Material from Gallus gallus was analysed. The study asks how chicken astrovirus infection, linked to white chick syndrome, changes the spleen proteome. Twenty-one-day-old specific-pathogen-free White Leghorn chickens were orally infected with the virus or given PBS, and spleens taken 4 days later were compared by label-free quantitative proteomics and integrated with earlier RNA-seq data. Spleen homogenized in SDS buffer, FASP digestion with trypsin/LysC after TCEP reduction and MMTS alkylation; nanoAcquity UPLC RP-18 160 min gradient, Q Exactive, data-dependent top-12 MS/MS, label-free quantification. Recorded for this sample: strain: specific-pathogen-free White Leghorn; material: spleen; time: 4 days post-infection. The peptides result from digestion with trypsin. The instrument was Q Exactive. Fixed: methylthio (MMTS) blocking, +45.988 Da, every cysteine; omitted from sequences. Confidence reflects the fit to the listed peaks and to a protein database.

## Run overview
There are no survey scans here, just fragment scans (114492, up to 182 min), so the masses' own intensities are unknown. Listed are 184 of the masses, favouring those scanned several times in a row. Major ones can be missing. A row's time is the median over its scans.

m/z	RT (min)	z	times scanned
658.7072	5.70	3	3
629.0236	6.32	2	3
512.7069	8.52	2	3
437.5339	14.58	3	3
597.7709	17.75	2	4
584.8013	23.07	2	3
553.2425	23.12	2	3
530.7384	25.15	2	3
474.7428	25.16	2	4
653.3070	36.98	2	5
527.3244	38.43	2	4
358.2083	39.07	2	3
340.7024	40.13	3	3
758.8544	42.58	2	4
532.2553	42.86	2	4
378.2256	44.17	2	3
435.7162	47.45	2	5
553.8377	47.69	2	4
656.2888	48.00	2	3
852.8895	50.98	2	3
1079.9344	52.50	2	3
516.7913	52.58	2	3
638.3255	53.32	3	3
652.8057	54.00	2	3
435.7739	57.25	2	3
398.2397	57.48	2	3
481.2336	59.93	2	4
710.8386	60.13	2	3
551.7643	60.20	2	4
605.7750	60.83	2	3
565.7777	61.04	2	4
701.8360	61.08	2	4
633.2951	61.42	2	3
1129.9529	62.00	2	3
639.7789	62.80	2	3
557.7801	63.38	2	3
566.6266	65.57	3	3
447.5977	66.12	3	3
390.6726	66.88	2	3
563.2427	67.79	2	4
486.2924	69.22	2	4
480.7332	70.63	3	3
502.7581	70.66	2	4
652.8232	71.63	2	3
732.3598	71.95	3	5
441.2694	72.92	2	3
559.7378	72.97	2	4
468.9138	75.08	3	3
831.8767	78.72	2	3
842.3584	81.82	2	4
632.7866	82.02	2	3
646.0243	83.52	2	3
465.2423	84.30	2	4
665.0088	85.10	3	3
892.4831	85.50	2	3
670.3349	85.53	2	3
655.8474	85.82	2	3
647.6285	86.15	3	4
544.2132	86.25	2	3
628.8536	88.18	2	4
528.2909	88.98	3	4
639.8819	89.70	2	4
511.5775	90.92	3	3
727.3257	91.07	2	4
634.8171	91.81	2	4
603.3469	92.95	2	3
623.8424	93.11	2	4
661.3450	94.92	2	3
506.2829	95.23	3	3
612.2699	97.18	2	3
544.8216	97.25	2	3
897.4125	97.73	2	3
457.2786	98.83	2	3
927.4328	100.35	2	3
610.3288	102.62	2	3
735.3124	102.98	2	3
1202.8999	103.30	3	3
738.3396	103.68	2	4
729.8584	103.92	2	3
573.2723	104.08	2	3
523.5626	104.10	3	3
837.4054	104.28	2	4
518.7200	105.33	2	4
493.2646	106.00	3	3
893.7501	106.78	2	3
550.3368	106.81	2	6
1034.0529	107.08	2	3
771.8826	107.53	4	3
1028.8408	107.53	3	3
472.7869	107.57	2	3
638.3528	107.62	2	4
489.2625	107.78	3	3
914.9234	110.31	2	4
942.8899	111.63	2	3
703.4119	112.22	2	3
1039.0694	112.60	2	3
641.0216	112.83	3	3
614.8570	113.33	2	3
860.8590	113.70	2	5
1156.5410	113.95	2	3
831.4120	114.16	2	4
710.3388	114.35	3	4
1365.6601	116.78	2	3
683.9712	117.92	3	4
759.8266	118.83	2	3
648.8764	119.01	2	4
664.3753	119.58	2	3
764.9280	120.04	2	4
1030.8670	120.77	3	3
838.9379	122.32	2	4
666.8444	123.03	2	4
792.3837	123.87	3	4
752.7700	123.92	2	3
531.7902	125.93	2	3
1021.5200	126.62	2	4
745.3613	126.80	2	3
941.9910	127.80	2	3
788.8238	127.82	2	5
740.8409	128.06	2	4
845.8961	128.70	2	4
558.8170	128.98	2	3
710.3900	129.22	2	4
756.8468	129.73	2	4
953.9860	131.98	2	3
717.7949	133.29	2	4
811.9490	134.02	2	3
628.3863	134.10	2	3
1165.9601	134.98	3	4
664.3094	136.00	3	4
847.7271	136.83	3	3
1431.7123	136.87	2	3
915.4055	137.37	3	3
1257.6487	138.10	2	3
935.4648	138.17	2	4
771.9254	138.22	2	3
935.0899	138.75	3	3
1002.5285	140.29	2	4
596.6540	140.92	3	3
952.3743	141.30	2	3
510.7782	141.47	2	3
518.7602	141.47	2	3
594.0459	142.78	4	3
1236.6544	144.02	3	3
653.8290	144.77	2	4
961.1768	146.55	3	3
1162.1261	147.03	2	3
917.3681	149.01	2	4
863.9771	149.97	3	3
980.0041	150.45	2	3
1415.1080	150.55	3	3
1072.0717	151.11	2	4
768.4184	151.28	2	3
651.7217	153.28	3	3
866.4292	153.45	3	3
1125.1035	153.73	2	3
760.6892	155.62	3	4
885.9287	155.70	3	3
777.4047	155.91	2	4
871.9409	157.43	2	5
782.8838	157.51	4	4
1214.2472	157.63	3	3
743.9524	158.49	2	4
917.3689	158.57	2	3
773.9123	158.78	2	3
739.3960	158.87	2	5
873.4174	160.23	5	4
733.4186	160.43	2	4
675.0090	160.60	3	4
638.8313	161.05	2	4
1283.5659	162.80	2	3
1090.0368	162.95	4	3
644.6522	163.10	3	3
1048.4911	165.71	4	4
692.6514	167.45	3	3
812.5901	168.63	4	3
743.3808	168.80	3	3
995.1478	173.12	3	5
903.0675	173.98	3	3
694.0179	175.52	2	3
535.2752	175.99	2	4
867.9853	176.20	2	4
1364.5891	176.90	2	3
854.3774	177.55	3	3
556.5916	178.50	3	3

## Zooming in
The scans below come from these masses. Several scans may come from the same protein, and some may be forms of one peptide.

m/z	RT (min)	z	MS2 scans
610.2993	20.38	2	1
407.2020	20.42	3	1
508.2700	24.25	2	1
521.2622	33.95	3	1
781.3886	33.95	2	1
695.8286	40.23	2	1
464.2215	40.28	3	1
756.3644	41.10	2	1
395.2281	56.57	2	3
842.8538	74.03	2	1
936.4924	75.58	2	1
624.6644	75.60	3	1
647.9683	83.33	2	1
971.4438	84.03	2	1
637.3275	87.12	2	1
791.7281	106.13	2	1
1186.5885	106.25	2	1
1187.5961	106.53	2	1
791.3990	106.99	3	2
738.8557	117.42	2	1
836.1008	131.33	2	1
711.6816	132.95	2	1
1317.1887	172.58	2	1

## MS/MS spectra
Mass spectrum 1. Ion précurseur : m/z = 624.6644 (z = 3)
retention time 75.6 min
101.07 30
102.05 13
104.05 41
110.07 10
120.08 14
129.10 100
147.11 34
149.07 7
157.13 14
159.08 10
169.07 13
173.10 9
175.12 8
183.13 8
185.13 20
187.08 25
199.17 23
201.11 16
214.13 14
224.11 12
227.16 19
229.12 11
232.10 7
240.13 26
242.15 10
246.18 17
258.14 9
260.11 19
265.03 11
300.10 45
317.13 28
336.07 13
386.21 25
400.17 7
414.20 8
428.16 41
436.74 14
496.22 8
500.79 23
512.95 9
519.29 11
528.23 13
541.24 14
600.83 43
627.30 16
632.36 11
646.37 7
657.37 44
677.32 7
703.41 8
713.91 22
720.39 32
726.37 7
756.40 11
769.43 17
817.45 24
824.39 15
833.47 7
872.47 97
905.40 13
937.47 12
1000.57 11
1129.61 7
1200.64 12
Best match: EGMQLIAEKPETEAVVK
How sure: 99%
Source protein: Spectrin beta chain (SPTBN1, A0A1D5PJY1)
Peaks accounted for: 101.07 -> Q immonium | 102.05 -> a1 | 104.05 -> M immonium | 129.10 -> y1-H2O | 147.11 -> y1 | 185.13 -> int. IA | 242.15 -> int. QL | 246.18 -> y2 | 300.10 -> b3-H2O | 317.13 -> int. GMQ | 428.16 -> b4-H2O | 436.74 -> y8(2+) | 500.79 -> y9(2+) | 528.23 -> int. PETEA | 541.24 -> b5-H2O | 600.83 -> y11(2+) | 627.30 -> int. PETEAV | 646.37 -> y6 | 657.37 -> y12(2+) | 713.91 -> y13(2+) | 769.43 -> y14-NH3(2+) | 872.47 -> y8 | 1000.57 -> y9 | 1129.61 -> y10 | 1200.64 -> y11

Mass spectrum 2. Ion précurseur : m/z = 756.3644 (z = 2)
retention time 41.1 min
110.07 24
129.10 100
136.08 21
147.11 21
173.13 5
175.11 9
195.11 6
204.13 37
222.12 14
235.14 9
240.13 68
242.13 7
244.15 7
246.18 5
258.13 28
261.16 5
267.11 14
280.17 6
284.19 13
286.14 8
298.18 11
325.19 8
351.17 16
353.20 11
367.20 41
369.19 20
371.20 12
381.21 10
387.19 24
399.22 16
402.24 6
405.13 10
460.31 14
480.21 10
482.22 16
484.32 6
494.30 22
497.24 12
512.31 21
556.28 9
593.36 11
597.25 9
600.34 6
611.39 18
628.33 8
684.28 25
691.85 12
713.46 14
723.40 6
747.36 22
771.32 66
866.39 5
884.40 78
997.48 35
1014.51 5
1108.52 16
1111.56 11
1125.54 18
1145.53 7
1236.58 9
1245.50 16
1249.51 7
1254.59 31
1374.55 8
Best match: EKEQILSSDDYGK
How sure: 99%
Source protein: Spectrin beta chain (SPTBN1, A0A1D5PJY1)
Peaks accounted for: 129.10 -> y1-H2O | 136.08 -> Y immonium | 204.13 -> y2 | 240.13 -> b2-H2O | 367.20 -> y3 | 387.19 -> b3 | 482.22 -> y4 | 497.24 -> b4-H2O | 597.25 -> y5 | 600.34 -> a5 | 628.33 -> b5 | 684.28 -> y6 | 691.85 -> y12(2+) | 723.40 -> b6-H2O | 747.36 -> p-H2O(2+) | 771.32 -> y7 | 866.39 -> y8-H2O | 884.40 -> y8 | 997.48 -> y9 | 1108.52 -> y10-NH3 | 1125.54 -> y10 | 1145.53 -> b10 | 1236.58 -> y11-H2O | 1254.59 -> y11

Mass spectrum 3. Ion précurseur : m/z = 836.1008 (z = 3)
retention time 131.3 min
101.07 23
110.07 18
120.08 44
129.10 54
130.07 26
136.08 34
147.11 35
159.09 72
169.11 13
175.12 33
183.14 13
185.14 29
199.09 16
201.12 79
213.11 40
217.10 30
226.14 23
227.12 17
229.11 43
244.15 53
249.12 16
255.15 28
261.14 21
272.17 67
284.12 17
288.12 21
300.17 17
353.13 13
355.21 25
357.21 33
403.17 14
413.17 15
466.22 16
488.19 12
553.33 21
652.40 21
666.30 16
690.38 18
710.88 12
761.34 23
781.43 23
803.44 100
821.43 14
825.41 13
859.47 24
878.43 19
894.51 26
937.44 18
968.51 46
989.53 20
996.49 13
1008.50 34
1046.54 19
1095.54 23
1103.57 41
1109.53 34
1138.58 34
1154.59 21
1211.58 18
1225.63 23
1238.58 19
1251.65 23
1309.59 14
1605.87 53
Best match: WLNNMQIPEKLEDLEVIQHR with an M+1 precursor
How sure: 99%
Source protein: Spectrin beta chain (SPTBN1, A0A1D5PJY1)
Peaks accounted for: 101.07 -> Q immonium | 110.07 -> H immonium | 159.09 -> W immonium | 175.12 -> y1 | 272.17 -> a2 | 300.17 -> b2 | 488.19 -> int. NNMQ | 553.33 -> y4 | 652.40 -> y5 | 690.38 -> y11(2+) | 781.43 -> y6 | 803.44 -> y13(2+) | 894.51 -> y7 | 989.53 -> y16(2+) | 1046.54 -> y17(2+) | 1103.57 -> y18(2+) | 1138.58 -> y9 | 1251.65 -> y10 | 1605.87 -> y13

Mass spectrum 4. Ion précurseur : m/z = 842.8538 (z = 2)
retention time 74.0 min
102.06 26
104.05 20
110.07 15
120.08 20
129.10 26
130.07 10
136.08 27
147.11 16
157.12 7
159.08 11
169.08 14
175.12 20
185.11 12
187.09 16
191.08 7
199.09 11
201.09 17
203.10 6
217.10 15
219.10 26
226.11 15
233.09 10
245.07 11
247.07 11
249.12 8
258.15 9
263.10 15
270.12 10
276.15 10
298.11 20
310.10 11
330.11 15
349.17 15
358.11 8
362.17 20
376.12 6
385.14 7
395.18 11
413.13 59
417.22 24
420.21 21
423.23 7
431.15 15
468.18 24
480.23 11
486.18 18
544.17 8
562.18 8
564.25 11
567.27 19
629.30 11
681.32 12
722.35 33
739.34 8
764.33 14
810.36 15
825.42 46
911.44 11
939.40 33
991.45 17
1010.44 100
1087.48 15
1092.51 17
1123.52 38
Best match: EGEDMIAEENFGSEK
How sure: 99%
Source protein: Spectrin beta chain (SPTBN1, A0A1D5PJY1)
Peaks accounted for: 102.06 -> a1 | 104.05 -> M immonium | 120.08 -> F immonium | 147.11 -> y1 | 258.15 -> y2-H2O | 276.15 -> y2 | 298.11 -> b3-H2O | 358.11 -> int. EDM-H2O | 376.12 -> int. EDM | 413.13 -> b4-H2O | 420.21 -> y4 | 544.17 -> b5-H2O | 562.18 -> b5 | 567.27 -> y5 | 681.32 -> y6 | 810.36 -> y7 | 939.40 -> y8 | 1010.44 -> y9 | 1123.52 -> y10

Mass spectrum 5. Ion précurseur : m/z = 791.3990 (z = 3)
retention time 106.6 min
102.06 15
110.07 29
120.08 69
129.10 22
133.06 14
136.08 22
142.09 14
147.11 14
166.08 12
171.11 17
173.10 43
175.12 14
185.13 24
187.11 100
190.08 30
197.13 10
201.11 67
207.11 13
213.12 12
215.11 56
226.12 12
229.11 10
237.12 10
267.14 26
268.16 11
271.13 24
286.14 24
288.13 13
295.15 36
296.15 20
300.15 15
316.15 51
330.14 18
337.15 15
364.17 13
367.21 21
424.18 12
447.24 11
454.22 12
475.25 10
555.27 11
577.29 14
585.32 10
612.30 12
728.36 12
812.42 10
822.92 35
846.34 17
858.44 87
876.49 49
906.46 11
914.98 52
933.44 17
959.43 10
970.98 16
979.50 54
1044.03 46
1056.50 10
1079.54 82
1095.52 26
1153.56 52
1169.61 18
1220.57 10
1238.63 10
Best match: DVAEEIASYRPTIDSLHEQAK
How sure: 99%
Source protein: Spectrin beta chain (SPTBN1, A0A1D5PJY1)
Peaks accounted for: 102.06 -> E immonium | 110.07 -> H immonium | 129.10 -> y1-H2O | 136.08 -> Y immonium | 147.11 -> y1 | 171.11 -> int. VA | 185.13 -> int. IA | 187.11 -> a2 | 215.11 -> b2 | 286.14 -> b3 | 316.15 -> int. IDS | 475.25 -> y4 | 612.30 -> y5 | 728.36 -> b7 | 812.42 -> y7 | 822.92 -> y14(2+) | 858.44 -> y15(2+) | 906.46 -> y16-NH3(2+) | 914.98 -> y16(2+) | 970.98 -> y17-NH3(2+) | 979.50 -> y17(2+) | 1044.03 -> y18(2+) | 1079.54 -> y19(2+) | 1238.63 -> y11

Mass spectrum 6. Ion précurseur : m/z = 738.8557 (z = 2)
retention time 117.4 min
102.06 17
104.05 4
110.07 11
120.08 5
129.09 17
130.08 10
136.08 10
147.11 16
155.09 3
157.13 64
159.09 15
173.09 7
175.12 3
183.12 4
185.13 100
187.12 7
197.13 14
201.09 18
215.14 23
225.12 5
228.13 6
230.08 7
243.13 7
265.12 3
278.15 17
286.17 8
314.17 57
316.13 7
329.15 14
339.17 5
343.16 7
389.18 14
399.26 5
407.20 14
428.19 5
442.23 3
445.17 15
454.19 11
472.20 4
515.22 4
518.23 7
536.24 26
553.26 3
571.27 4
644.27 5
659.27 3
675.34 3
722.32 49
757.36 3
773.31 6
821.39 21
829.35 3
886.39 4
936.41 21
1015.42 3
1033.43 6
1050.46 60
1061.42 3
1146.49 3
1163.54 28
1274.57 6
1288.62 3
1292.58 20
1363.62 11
Best match: LAEINDVWEEMK
How sure: 99%
Source protein: Spectrin beta chain (SPTBN1, A0A1D5PJY1)
Peaks accounted for: 102.06 -> E immonium | 104.05 -> M immonium | 147.11 -> y1 | 157.13 -> a2 | 159.09 -> W immonium | 185.13 -> b2 | 215.14 -> int. EI-CO | 228.13 -> int. IN | 230.08 -> int. ND | 243.13 -> int. EI | 278.15 -> y2 | 286.17 -> a3 | 314.17 -> b3 | 316.13 -> int. WE | 329.15 -> int. NDV | 343.16 -> int. IND | 389.18 -> y3-H2O | 407.20 -> y3 | 445.17 -> int. WEE | 472.20 -> int. EIND | 515.22 -> int. NDVW | 518.23 -> y4-H2O | 536.24 -> y4 | 722.32 -> y5 | 821.39 -> y6 | 936.41 -> y7 | 1033.43 -> y8-NH3 | 1050.46 -> y8 | 1163.54 -> y9 | 1274.57 -> y10-H2O | 1292.58 -> y10 | 1363.62 -> y11

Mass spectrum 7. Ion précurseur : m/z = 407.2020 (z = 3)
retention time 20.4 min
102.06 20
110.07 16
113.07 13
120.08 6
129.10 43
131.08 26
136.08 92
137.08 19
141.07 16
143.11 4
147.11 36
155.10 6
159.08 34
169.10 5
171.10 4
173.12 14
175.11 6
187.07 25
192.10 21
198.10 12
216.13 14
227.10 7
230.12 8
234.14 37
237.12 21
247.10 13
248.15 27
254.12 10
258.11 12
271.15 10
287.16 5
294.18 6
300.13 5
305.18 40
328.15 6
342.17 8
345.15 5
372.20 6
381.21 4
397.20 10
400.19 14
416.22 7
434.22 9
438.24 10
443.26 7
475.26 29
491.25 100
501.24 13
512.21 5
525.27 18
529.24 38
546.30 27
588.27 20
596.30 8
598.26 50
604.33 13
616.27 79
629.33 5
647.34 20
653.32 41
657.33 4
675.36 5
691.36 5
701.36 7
Best match: NREESLGEASK
How sure: 99%
Source protein: Spectrin beta chain (SPTBN1, A0A1D5PJY1)
Peaks accounted for: 102.06 -> E immonium | 234.14 -> y2 | 237.12 -> y5-H2O(2+) | 254.12 -> b2-NH3 | 258.11 -> int. GEA | 271.15 -> b2 | 305.18 -> y3 | 372.20 -> a3 | 400.19 -> b3 | 416.22 -> y4-H2O | 434.22 -> y4 | 491.25 -> y5 | 501.24 -> a4 | 512.21 -> b4-NH3 | 529.24 -> b4 | 588.27 -> a5 | 598.26 -> b5-H2O | 604.33 -> y6 | 616.27 -> b5 | 691.36 -> y7

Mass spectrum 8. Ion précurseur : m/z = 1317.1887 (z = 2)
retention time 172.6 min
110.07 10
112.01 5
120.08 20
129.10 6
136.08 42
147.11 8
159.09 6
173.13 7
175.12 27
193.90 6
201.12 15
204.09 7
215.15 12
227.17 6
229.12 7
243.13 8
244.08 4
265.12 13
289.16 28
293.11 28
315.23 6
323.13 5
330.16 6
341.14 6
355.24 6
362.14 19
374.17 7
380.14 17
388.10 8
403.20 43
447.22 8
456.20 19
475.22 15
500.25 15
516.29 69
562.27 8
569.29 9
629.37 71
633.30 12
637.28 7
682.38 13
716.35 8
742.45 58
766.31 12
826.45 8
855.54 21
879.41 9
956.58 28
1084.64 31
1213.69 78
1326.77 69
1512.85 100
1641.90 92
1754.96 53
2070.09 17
Best match: YESLASDLLEWIEQTIIILNNR
How sure: 99%
Source protein: Spectrin beta chain (SPTBN1, A0A1D5PJY1)
Peaks accounted for: 136.08 -> Y immonium | 159.09 -> W immonium | 173.13 -> int. SL-CO | 175.12 -> y1 | 201.12 -> int. SL | 227.17 -> int. LL | 229.12 -> int. DL | 265.12 -> a2 | 289.16 -> y2 | 293.11 -> b2 | 330.16 -> int. ESL | 362.14 -> b3-H2O | 380.14 -> b3 | 403.20 -> y3 | 475.22 -> b4-H2O | 516.29 -> y4 | 629.37 -> y5 | 742.45 -> y6 | 766.31 -> b7 | 855.54 -> y7 | 879.41 -> b8 | 956.58 -> y8 | 1084.64 -> y9 | 1213.69 -> y10 | 1326.77 -> y11 | 1512.85 -> y12 | 1641.90 -> y13 | 1754.96 -> y14 | 2070.09 -> y17

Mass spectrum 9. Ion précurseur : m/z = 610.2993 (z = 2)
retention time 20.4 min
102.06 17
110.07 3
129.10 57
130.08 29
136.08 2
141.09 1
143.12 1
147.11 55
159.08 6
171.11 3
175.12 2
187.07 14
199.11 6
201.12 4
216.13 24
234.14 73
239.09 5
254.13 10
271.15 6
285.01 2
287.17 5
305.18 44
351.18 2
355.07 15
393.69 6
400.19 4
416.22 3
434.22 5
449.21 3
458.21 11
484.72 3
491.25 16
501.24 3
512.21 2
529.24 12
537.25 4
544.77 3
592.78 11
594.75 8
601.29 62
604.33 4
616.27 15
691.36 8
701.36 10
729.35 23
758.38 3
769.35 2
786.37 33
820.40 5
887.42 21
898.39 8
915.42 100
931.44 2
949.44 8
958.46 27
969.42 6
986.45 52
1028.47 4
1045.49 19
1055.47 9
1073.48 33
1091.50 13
The same neutral mass as scan 7, in a different charge state and at about the same time. Shared peaks include that scan's b4, b5, y2, y3, y4, y5, y6 and y7.
Best match: NREESLGEASK
How sure: 99%
Source protein: Spectrin beta chain (SPTBN1, A0A1D5PJY1)
Peaks accounted for: 102.06 -> E immonium | 129.10 -> y1-H2O | 130.08 -> y1-NH3 | 143.12 -> int. LG-CO | 147.11 -> y1 | 159.08 -> int. AS | 171.11 -> int. LG | 187.07 -> int. GE | 216.13 -> y2-H2O | 234.14 -> y2 | 254.13 -> b2-NH3 | 271.15 -> b2 | 287.17 -> y3-H2O | 305.18 -> y3 | 393.69 -> b7(2+) | 400.19 -> b3 | 416.22 -> y4-H2O | 434.22 -> y4 | 449.21 -> b8-H2O(2+) | 458.21 -> b8(2+) | 484.72 -> b9-H2O(2+) | 491.25 -> y5 | 501.24 -> a4 | 512.21 -> b4-NH3 | 529.24 -> b4 | 537.25 -> b10(2+) | 544.77 -> y10-NH3(2+) | 601.29 -> p-H2O(2+) | 604.33 -> y6 | 616.27 -> b5 | 691.36 -> y7 | 701.36 -> a6 | 729.35 -> b6 | 758.38 -> a7 | 769.35 -> b7-NH3 | 786.37 -> b7 | 820.40 -> y8 | 887.42 -> a8 | 898.39 -> b8-NH3 | 915.42 -> b8 | 931.44 -> y9-H2O | 949.44 -> y9 | 958.46 -> a9 | 969.42 -> b9-NH3 | 986.45 -> b9 | 1045.49 -> a10 | 1055.47 -> b10-H2O | 1073.48 -> b10

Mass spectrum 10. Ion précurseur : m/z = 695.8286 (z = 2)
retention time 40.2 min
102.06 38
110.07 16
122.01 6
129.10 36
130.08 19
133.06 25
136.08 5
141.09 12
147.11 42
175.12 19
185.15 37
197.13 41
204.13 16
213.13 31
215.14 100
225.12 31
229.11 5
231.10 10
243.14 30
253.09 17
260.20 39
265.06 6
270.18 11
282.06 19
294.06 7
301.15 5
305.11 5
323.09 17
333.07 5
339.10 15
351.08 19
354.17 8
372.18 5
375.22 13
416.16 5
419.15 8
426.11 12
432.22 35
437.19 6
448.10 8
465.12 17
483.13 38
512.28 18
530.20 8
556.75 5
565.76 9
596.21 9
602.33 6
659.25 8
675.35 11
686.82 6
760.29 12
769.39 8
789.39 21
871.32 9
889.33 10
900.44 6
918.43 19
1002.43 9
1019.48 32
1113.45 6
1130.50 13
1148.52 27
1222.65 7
Best match: ELETENYHDIK
How sure: 99%
Source protein: Spectrin beta chain (SPTBN1, A0A1D5PJY1)
Peaks accounted for: 102.06 -> a1 | 110.07 -> H immonium | 136.08 -> Y immonium | 147.11 -> y1 | 215.14 -> a2 | 225.12 -> b2-H2O | 231.10 -> int. ET | 243.14 -> b2 | 253.09 -> int. HD | 260.20 -> y2 | 354.17 -> b3-H2O | 372.18 -> b3 | 375.22 -> y3 | 416.16 -> int. YHD | 512.28 -> y4 | 530.20 -> int. NYHD | 565.76 -> y9-H2O(2+) | 675.35 -> y5 | 686.82 -> p-H2O(2+) | 789.39 -> y6 | 918.43 -> y7 | 1019.48 -> y8 | 1113.45 -> b9-H2O | 1130.50 -> y9-H2O | 1148.52 -> y9

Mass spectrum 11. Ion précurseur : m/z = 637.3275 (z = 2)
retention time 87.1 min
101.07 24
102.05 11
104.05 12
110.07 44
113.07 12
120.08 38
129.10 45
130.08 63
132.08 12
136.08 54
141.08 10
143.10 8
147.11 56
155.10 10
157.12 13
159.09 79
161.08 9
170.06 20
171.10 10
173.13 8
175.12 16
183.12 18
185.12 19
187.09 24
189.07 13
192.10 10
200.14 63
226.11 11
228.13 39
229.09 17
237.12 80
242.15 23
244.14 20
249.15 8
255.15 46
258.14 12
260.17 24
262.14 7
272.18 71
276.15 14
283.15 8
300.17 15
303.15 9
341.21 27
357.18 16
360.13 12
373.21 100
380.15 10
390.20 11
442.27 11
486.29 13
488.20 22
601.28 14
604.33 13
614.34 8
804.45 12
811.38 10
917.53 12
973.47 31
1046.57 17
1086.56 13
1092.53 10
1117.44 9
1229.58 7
Best match: WLNNMQIPEK with an M+1 precursor
How sure: 99%
Source protein: Spectrin beta chain (SPTBN1, A0A1D5PJY1)
Peaks accounted for: 104.05 -> M immonium | 129.10 -> y1-H2O | 147.11 -> y1 | 159.09 -> W immonium | 272.18 -> a2 | 276.15 -> y2 | 300.17 -> b2 | 360.13 -> int. NNM | 373.21 -> y3 | 486.29 -> y4 | 973.47 -> y8 | 1086.56 -> y9

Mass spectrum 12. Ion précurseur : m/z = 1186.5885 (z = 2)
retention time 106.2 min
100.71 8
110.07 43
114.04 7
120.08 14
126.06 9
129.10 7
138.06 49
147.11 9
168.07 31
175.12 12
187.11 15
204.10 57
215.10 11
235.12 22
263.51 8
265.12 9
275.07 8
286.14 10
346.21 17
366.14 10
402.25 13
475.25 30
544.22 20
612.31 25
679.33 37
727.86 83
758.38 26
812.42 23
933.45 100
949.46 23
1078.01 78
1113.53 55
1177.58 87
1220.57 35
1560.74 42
The same neutral mass as scan 5, at another charge and at about the same time. Recurring here: scan 5's b2, b3, y1, y4, y5 and y7.
Best match: DVAEEIASYRPTIDSLHEQAK
How sure: 90%
Source protein: Spectrin beta chain (SPTBN1, A0A1D5PJY1)
Peaks accounted for: 110.07 -> H immonium | 129.10 -> y1-H2O | 147.11 -> y1 | 187.11 -> a2 | 215.10 -> b2 | 286.14 -> b3 | 346.21 -> y3 | 475.25 -> y4 | 544.22 -> b5 | 612.31 -> y5 | 812.42 -> y7 | 949.46 -> b17(2+) | 1078.01 -> b19(2+) | 1113.53 -> b20(2+) | 1177.58 -> p-H2O(2+) | 1560.74 -> b14

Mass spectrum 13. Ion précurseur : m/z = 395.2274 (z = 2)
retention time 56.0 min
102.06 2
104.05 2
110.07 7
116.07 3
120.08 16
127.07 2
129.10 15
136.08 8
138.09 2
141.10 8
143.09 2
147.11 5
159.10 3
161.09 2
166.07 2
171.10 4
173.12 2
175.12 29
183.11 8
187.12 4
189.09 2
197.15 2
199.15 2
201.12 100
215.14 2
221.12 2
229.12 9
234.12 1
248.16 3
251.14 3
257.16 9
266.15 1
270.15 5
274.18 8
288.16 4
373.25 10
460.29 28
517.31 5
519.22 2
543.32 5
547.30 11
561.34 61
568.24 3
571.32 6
Best match: DLTSVVR
How sure: 98%
Source protein: Spectrin beta chain (SPTBN1, A0A1D5PJY1)
Peaks accounted for: 161.09 -> int. TS-CO | 175.12 -> y1 | 189.09 -> int. TS | 201.12 -> a2 | 215.14 -> int. LT | 229.12 -> b2 | 257.16 -> y2-NH3 | 373.25 -> y3 | 460.29 -> y4 | 543.32 -> y5-H2O | 561.34 -> y5

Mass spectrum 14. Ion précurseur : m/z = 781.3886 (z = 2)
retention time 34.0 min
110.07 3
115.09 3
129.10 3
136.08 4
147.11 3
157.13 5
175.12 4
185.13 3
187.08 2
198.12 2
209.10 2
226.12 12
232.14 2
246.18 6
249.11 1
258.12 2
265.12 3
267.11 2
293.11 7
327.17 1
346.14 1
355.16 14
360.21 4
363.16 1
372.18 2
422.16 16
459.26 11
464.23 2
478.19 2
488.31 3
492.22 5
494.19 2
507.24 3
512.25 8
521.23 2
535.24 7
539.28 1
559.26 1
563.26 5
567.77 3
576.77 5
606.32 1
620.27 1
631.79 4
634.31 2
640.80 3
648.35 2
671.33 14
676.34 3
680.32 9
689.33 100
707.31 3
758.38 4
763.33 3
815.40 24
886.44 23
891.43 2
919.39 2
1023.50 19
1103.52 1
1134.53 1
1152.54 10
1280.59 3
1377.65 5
Best match: ALPQEHAGSPDVQGR
How sure: 99%
Source protein: Spectrin beta chain (SPTBN1, A0A1D5PJY1)
Peaks accounted for: 110.07 -> H immonium | 157.13 -> a2 | 175.12 -> y1 | 185.13 -> b2 | 198.12 -> int. PQ-CO | 209.10 -> int. HA | 226.12 -> int. PQ | 232.14 -> y2 | 267.11 -> int. EH | 355.16 -> int. PQE | 459.26 -> y4 | 492.22 -> int. PQEH | 512.25 -> y10(2+) | 539.28 -> b5 | 563.26 -> int. PQEHA | 567.77 -> y11-H2O(2+) | 576.77 -> y11(2+) | 620.27 -> int. PQEHAG | 631.79 -> y12-H2O(2+) | 640.80 -> y12(2+) | 648.35 -> a6 | 676.34 -> b6 | 680.32 -> y13-H2O(2+) | 689.33 -> y13(2+) | 758.38 -> y7 | 815.40 -> y8 | 886.44 -> y9 | 891.43 -> b9 | 1023.50 -> y10 | 1103.52 -> b11 | 1134.53 -> y11-H2O | 1152.54 -> y11 | 1280.59 -> y12 | 1377.65 -> y13

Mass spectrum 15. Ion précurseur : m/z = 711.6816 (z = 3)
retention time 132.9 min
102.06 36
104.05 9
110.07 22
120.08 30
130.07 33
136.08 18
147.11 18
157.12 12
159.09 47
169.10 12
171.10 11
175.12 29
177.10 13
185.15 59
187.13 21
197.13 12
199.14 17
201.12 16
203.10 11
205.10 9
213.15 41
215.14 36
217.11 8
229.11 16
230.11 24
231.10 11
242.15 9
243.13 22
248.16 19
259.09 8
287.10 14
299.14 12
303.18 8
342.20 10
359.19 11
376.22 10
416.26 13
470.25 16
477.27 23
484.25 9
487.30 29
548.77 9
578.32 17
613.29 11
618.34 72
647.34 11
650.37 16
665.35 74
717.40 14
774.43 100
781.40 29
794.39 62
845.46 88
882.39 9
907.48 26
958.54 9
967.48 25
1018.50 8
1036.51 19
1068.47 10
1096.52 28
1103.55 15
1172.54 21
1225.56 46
Best match: LTGLHQMWEELESTTQTK with an M+1 precursor
How sure: 99%
Source protein: Spectrin beta chain (SPTBN1, A0A1D5PJY1)
Peaks accounted for: 102.06 -> E immonium | 104.05 -> M immonium | 110.07 -> H immonium | 159.09 -> W immonium | 197.13 -> b2-H2O | 215.14 -> b2 | 248.16 -> y2 | 359.19 -> y3-NH3 | 376.22 -> y3 | 477.27 -> y4 | 484.25 -> b8(2+) | 548.77 -> b9(2+) | 578.32 -> y5 | 613.29 -> b10(2+) | 647.34 -> y6-H2O | 650.37 -> b6 | 665.35 -> y6 | 781.40 -> b7 | 794.39 -> y7 | 907.48 -> y8 | 967.48 -> b8 | 1018.50 -> y9-H2O | 1036.51 -> y9 | 1096.52 -> b9 | 1225.56 -> b10

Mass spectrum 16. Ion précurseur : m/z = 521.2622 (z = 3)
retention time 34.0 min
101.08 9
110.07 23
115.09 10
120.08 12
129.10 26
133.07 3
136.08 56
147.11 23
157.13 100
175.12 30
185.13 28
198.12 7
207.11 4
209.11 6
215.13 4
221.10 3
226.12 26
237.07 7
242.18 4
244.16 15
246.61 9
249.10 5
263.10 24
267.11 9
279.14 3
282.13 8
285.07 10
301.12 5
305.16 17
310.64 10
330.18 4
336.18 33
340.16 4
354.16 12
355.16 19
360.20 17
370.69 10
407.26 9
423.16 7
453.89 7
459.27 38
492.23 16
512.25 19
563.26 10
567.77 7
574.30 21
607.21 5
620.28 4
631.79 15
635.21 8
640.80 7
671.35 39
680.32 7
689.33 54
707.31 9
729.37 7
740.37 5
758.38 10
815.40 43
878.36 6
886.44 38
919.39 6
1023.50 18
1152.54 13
The same neutral mass as scan 14, in a different charge state and at about the same time. Recurring here: scan 14's y7, y8, y9, y10, y10(2+), y11, y12(2+) and y13(2+).
Best match: ALPQEHAGSPDVQGR
How sure: 99%
Source protein: Spectrin beta chain (SPTBN1, A0A1D5PJY1)
Peaks accounted for: 110.07 -> H immonium | 157.13 -> a2 | 175.12 -> y1 | 185.13 -> b2 | 209.11 -> int. HA | 249.10 -> int. EH-H2O | 267.11 -> int. EH | 279.14 -> y5-NH3(2+) | 336.18 -> y6(2+) | 355.16 -> int. PQE | 360.20 -> y3 | 370.69 -> y7-H2O(2+) | 459.27 -> y4 | 512.25 -> y10(2+) | 563.26 -> int. PQEHA | 567.77 -> y11-H2O(2+) | 574.30 -> y5 | 620.28 -> int. PQEHAG | 631.79 -> y12-H2O(2+) | 640.80 -> y12(2+) | 671.35 -> y6 | 680.32 -> y13-H2O(2+) | 689.33 -> y13(2+) | 729.37 -> b7-H2O | 740.37 -> y7-H2O | 758.38 -> y7 | 815.40 -> y8 | 886.44 -> y9 | 1023.50 -> y10 | 1152.54 -> y11

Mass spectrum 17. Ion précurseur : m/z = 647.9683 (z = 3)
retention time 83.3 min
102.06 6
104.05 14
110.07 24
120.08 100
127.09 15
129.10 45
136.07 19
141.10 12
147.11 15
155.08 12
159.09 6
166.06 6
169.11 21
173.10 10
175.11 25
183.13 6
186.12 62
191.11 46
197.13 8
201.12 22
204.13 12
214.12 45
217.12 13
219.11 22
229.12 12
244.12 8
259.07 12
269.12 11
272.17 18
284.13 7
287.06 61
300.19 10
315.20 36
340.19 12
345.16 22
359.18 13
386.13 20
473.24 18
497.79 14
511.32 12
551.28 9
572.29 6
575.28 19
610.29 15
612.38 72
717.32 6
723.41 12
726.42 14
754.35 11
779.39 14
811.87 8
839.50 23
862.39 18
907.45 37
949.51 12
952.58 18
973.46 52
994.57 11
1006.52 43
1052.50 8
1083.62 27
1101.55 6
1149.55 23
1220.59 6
Best match: FATDGEGYKPCDPQVIR
How sure: 90%
Source protein: Spectrin beta chain (SPTBN1, A0A1D5PJY1)
Peaks accounted for: 102.06 -> E immonium | 120.08 -> F immonium | 136.07 -> Y immonium | 219.11 -> b2 | 551.28 -> y9(2+) | 612.38 -> y5 | 717.32 -> y12-NH3(2+) | 754.35 -> y13(2+) | 811.87 -> y14(2+) | 862.39 -> y15(2+) | 973.46 -> y8 | 1101.55 -> y9
Probable second peptide in the scan: NVMILTNPVPAK (2+), giving 147.11 -> y1 | 214.12 -> b2 | 315.20 -> y3 | 345.16 -> b3 | 511.32 -> y5 | 952.58 -> y9 | 1083.62 -> y10

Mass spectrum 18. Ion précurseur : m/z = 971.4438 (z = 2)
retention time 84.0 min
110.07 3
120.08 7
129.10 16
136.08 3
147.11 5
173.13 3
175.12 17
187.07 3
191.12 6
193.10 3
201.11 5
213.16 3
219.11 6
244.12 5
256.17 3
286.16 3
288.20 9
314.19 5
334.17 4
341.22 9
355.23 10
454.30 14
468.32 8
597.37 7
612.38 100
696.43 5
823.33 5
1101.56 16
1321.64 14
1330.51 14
Same neutral mass as scan 17, in a different charge state. Shared peaks include scan 17's b2, y5 and y9.
Best match: FATDGEGYKPCDPQVIR
How sure: 90%
Source protein: Spectrin beta chain (SPTBN1, A0A1D5PJY1)
Peaks accounted for: 120.08 -> F immonium | 136.08 -> Y immonium | 175.12 -> y1 | 187.07 -> int. GE | 191.12 -> a2 | 213.16 -> int. VI | 219.11 -> b2 | 288.20 -> y2 | 341.22 -> int. QVI | 612.38 -> y5 | 823.33 -> b8-H2O | 1101.56 -> y9 | 1321.64 -> y11 | 1330.51 -> b12

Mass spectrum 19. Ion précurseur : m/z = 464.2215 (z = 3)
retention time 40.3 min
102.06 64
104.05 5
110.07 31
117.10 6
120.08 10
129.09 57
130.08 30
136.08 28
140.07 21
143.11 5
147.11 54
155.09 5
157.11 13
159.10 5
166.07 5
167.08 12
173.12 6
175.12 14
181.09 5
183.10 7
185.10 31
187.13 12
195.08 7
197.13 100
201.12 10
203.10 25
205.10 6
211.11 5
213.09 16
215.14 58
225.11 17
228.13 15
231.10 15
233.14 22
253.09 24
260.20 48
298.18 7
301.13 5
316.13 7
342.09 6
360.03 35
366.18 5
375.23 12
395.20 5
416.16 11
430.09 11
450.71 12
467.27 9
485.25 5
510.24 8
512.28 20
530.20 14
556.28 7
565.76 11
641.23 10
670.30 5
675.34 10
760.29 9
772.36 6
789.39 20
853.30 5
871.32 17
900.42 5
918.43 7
The same neutral mass as scan 10, in a different charge state and at about the same time. The peaks in common include that scan's y1, y2, y3, y4, y5, y6 and y7.
Best match: ELETENYHDIK
How sure: 99%
Source protein: Spectrin beta chain (SPTBN1, A0A1D5PJY1)
Peaks accounted for: 102.06 -> a1 | 110.07 -> H immonium | 136.08 -> Y immonium | 147.11 -> y1 | 215.14 -> a2 | 260.20 -> y2 | 366.18 -> int. HDI | 375.23 -> y3 | 395.20 -> y6(2+) | 416.16 -> int. YHD | 450.71 -> y7-H2O(2+) | 510.24 -> y8(2+) | 512.28 -> y4 | 530.20 -> int. NYHD | 565.76 -> y9-H2O(2+) | 675.34 -> y5 | 772.36 -> y6-NH3 | 789.39 -> y6 | 900.42 -> y7-H2O | 918.43 -> y7

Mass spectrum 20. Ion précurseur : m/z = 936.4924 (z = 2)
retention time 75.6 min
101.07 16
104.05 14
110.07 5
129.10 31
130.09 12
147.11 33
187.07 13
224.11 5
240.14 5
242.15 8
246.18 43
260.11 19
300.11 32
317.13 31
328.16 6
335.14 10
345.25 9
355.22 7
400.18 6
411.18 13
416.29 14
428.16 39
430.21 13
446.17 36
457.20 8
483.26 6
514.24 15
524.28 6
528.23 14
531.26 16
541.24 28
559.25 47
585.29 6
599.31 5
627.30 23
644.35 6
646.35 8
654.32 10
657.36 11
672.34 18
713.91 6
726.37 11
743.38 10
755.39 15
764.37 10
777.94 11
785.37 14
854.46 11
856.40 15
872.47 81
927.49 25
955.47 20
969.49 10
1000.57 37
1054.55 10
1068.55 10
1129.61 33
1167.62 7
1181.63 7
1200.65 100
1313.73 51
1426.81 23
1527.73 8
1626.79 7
Same neutral mass as scan 1, in a different charge state and at about the same time. The peaks in common include that scan's y1, y2, y8, y9, y10, y11, y12(2+) and y13(2+).
Best match: EGMQLIAEKPETEAVVK
How sure: 99%
Source protein: Spectrin beta chain (SPTBN1, A0A1D5PJY1)
Peaks accounted for: 101.07 -> Q immonium | 104.05 -> M immonium | 130.09 -> y1-NH3 | 147.11 -> y1 | 187.07 -> b2 | 242.15 -> int. QL | 246.18 -> y2 | 260.11 -> int. MQ | 317.13 -> int. GMQ | 345.25 -> y3 | 416.29 -> y4 | 428.16 -> b4-H2O | 446.17 -> b4 | 457.20 -> int. PETE | 528.23 -> int. PETEA | 531.26 -> a5 | 541.24 -> b5-H2O | 559.25 -> b5 | 627.30 -> int. PETEAV | 644.35 -> a6 | 654.32 -> b6-H2O | 657.36 -> y12(2+) | 672.34 -> b6 | 713.91 -> y13(2+) | 743.38 -> b7 | 764.37 -> b14(2+) | 777.94 -> y14(2+) | 854.46 -> y8-H2O | 872.47 -> y8 | 927.49 -> p-H2O(2+) | 1000.57 -> y9 | 1129.61 -> y10 | 1200.65 -> y11 | 1313.73 -> y12 | 1426.81 -> y13 | 1527.73 -> b14 | 1626.79 -> b15

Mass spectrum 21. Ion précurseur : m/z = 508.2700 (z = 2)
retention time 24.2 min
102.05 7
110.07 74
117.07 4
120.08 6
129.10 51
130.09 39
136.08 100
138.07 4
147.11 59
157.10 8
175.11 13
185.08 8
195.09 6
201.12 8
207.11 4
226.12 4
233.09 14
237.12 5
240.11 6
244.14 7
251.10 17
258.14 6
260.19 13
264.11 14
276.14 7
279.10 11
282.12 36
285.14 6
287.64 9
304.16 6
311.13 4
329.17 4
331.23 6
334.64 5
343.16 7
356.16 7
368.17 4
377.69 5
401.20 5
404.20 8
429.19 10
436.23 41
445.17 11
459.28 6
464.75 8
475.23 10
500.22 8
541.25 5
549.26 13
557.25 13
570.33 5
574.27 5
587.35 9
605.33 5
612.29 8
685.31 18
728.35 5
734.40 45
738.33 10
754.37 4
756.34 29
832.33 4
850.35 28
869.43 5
Best match: SGHFQQAIK
How sure: 99%
Source protein: Spectrin beta chain (SPTBN1, A0A1D5PJY1)
Peaks accounted for: 110.07 -> H immonium | 120.08 -> F immonium | 130.09 -> y1-NH3 | 260.19 -> y2 | 264.11 -> b3-H2O | 282.12 -> b3 | 331.23 -> y3 | 334.64 -> b6-NH3(2+) | 343.16 -> b6(2+) | 401.20 -> a4 | 429.19 -> b4 | 464.75 -> y8(2+) | 475.23 -> int. FQQA | 541.25 -> int. HFQQ | 557.25 -> b5 | 570.33 -> y5-NH3 | 587.35 -> y5 | 685.31 -> b6 | 738.33 -> b7-H2O | 756.34 -> b7 | 869.43 -> b8

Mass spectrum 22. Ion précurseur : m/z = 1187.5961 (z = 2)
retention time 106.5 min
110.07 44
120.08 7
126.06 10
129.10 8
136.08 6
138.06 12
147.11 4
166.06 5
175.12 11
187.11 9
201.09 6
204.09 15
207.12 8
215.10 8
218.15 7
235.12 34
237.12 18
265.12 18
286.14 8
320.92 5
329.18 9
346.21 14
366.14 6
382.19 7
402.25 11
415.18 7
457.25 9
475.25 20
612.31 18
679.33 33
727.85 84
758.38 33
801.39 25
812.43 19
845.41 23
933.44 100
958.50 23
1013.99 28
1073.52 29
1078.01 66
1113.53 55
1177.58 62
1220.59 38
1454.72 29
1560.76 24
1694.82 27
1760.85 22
Best match: DVAEEIASYRPTIDSLHEQAK with an M+2 precursor
How sure: 90%
Source protein: Spectrin beta chain (SPTBN1, A0A1D5PJY1)
Peaks accounted for: 110.07 -> H immonium | 129.10 -> y1-H2O | 136.08 -> Y immonium | 147.11 -> y1 | 187.11 -> a2 | 201.09 -> int. AE | 215.10 -> b2 | 218.15 -> y2 | 286.14 -> b3 | 329.18 -> y3-NH3 | 346.21 -> y3 | 415.18 -> b4 | 457.25 -> y4-H2O | 475.25 -> y4 | 612.31 -> y5 | 812.43 -> y7 | 1013.99 -> b18(2+) | 1078.01 -> b19(2+) | 1113.53 -> b20(2+) | 1177.58 -> p-H2O(2+) | 1560.76 -> b14 | 1760.85 -> b16

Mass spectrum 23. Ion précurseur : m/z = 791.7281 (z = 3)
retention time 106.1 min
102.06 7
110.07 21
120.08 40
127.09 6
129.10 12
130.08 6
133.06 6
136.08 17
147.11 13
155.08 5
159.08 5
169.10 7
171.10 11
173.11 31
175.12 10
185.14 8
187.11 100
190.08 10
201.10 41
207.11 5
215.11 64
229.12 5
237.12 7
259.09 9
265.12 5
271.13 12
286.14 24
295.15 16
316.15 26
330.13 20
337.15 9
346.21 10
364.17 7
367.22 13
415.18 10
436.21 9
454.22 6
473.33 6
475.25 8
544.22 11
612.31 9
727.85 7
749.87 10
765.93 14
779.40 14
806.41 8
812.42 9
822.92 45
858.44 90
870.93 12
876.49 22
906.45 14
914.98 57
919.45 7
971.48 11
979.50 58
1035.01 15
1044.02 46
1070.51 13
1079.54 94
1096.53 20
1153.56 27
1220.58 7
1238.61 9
Best match: DVAEEIASYRPTIDSLHEQAK with an M+1 precursor
How sure: 99%
Source protein: Spectrin beta chain (SPTBN1, A0A1D5PJY1)
Peaks accounted for: 102.06 -> E immonium | 110.07 -> H immonium | 129.10 -> y1-H2O | 136.08 -> Y immonium | 147.11 -> y1 | 187.11 -> a2 | 215.11 -> b2 | 229.12 -> int. ID | 259.09 -> int. EE | 286.14 -> b3 | 316.15 -> int. IDS | 330.13 -> int. AEE | 346.21 -> y3 | 415.18 -> b4 | 475.25 -> y4 | 544.22 -> b5 | 612.31 -> y5 | 779.40 -> y13(2+) | 812.42 -> y7 | 822.92 -> y14(2+) | 858.44 -> y15(2+) | 914.98 -> y16(2+) | 979.50 -> y17(2+) | 1035.01 -> y18-H2O(2+) | 1044.02 -> y18(2+) | 1079.54 -> y19(2+)

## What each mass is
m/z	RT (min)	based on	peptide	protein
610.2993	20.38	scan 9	NREESLGEASK	SPTBN1
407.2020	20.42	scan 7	NREESLGEASK	SPTBN1
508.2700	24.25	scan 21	SGHFQQAIK	SPTBN1
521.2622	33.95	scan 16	ALPQEHAGSPDVQGR	SPTBN1
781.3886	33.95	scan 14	ALPQEHAGSPDVQGR	SPTBN1
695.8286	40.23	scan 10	ELETENYHDIK	SPTBN1
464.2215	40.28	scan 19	ELETENYHDIK	SPTBN1
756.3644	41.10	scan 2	EKEQILSSDDYGK	SPTBN1
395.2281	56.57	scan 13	DLTSVVR	SPTBN1
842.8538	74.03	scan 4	EGEDMIAEENFGSEK	SPTBN1
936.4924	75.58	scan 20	EGMQLIAEKPETEAVVK	SPTBN1
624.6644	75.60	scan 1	EGMQLIAEKPETEAVVK	SPTBN1
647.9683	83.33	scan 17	FATDGEGYKPCDPQVIR	SPTBN1
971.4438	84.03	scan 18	FATDGEGYKPCDPQVIR	SPTBN1
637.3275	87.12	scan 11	WLNNMQIPEK with an M+1 precursor	SPTBN1
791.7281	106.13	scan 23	DVAEEIASYRPTIDSLHEQAK with an M+1 precursor	SPTBN1
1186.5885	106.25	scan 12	DVAEEIASYRPTIDSLHEQAK	SPTBN1
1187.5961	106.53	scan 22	DVAEEIASYRPTIDSLHEQAK with an M+2 precursor	SPTBN1
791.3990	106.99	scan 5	DVAEEIASYRPTIDSLHEQAK	SPTBN1
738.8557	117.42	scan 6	LAEINDVWEEMK	SPTBN1
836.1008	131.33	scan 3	WLNNMQIPEKLEDLEVIQHR with an M+1 precursor	SPTBN1
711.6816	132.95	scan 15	LTGLHQMWEELESTTQTK with an M+1 precursor	SPTBN1
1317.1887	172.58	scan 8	YESLASDLLEWIEQTIIILNNR	SPTBN1

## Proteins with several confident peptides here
- Scans 1, 2, 3, 4, 5, 6, 7, 8, 9, 10, 11, 12, 13, 14, 15, 16, 17, 18, 19, 20, 21, 22 and 23: 15 peptides of Spectrin beta chain (SPTBN1, A0A1D5PJY1). These scans cover residues 307-328, 487-497, 594-610, 656-675, 691-714, 788-823, 871-890, 1037-1048, 1053-1063, 1336-1352 and 1355-1372 of its 2362 residues.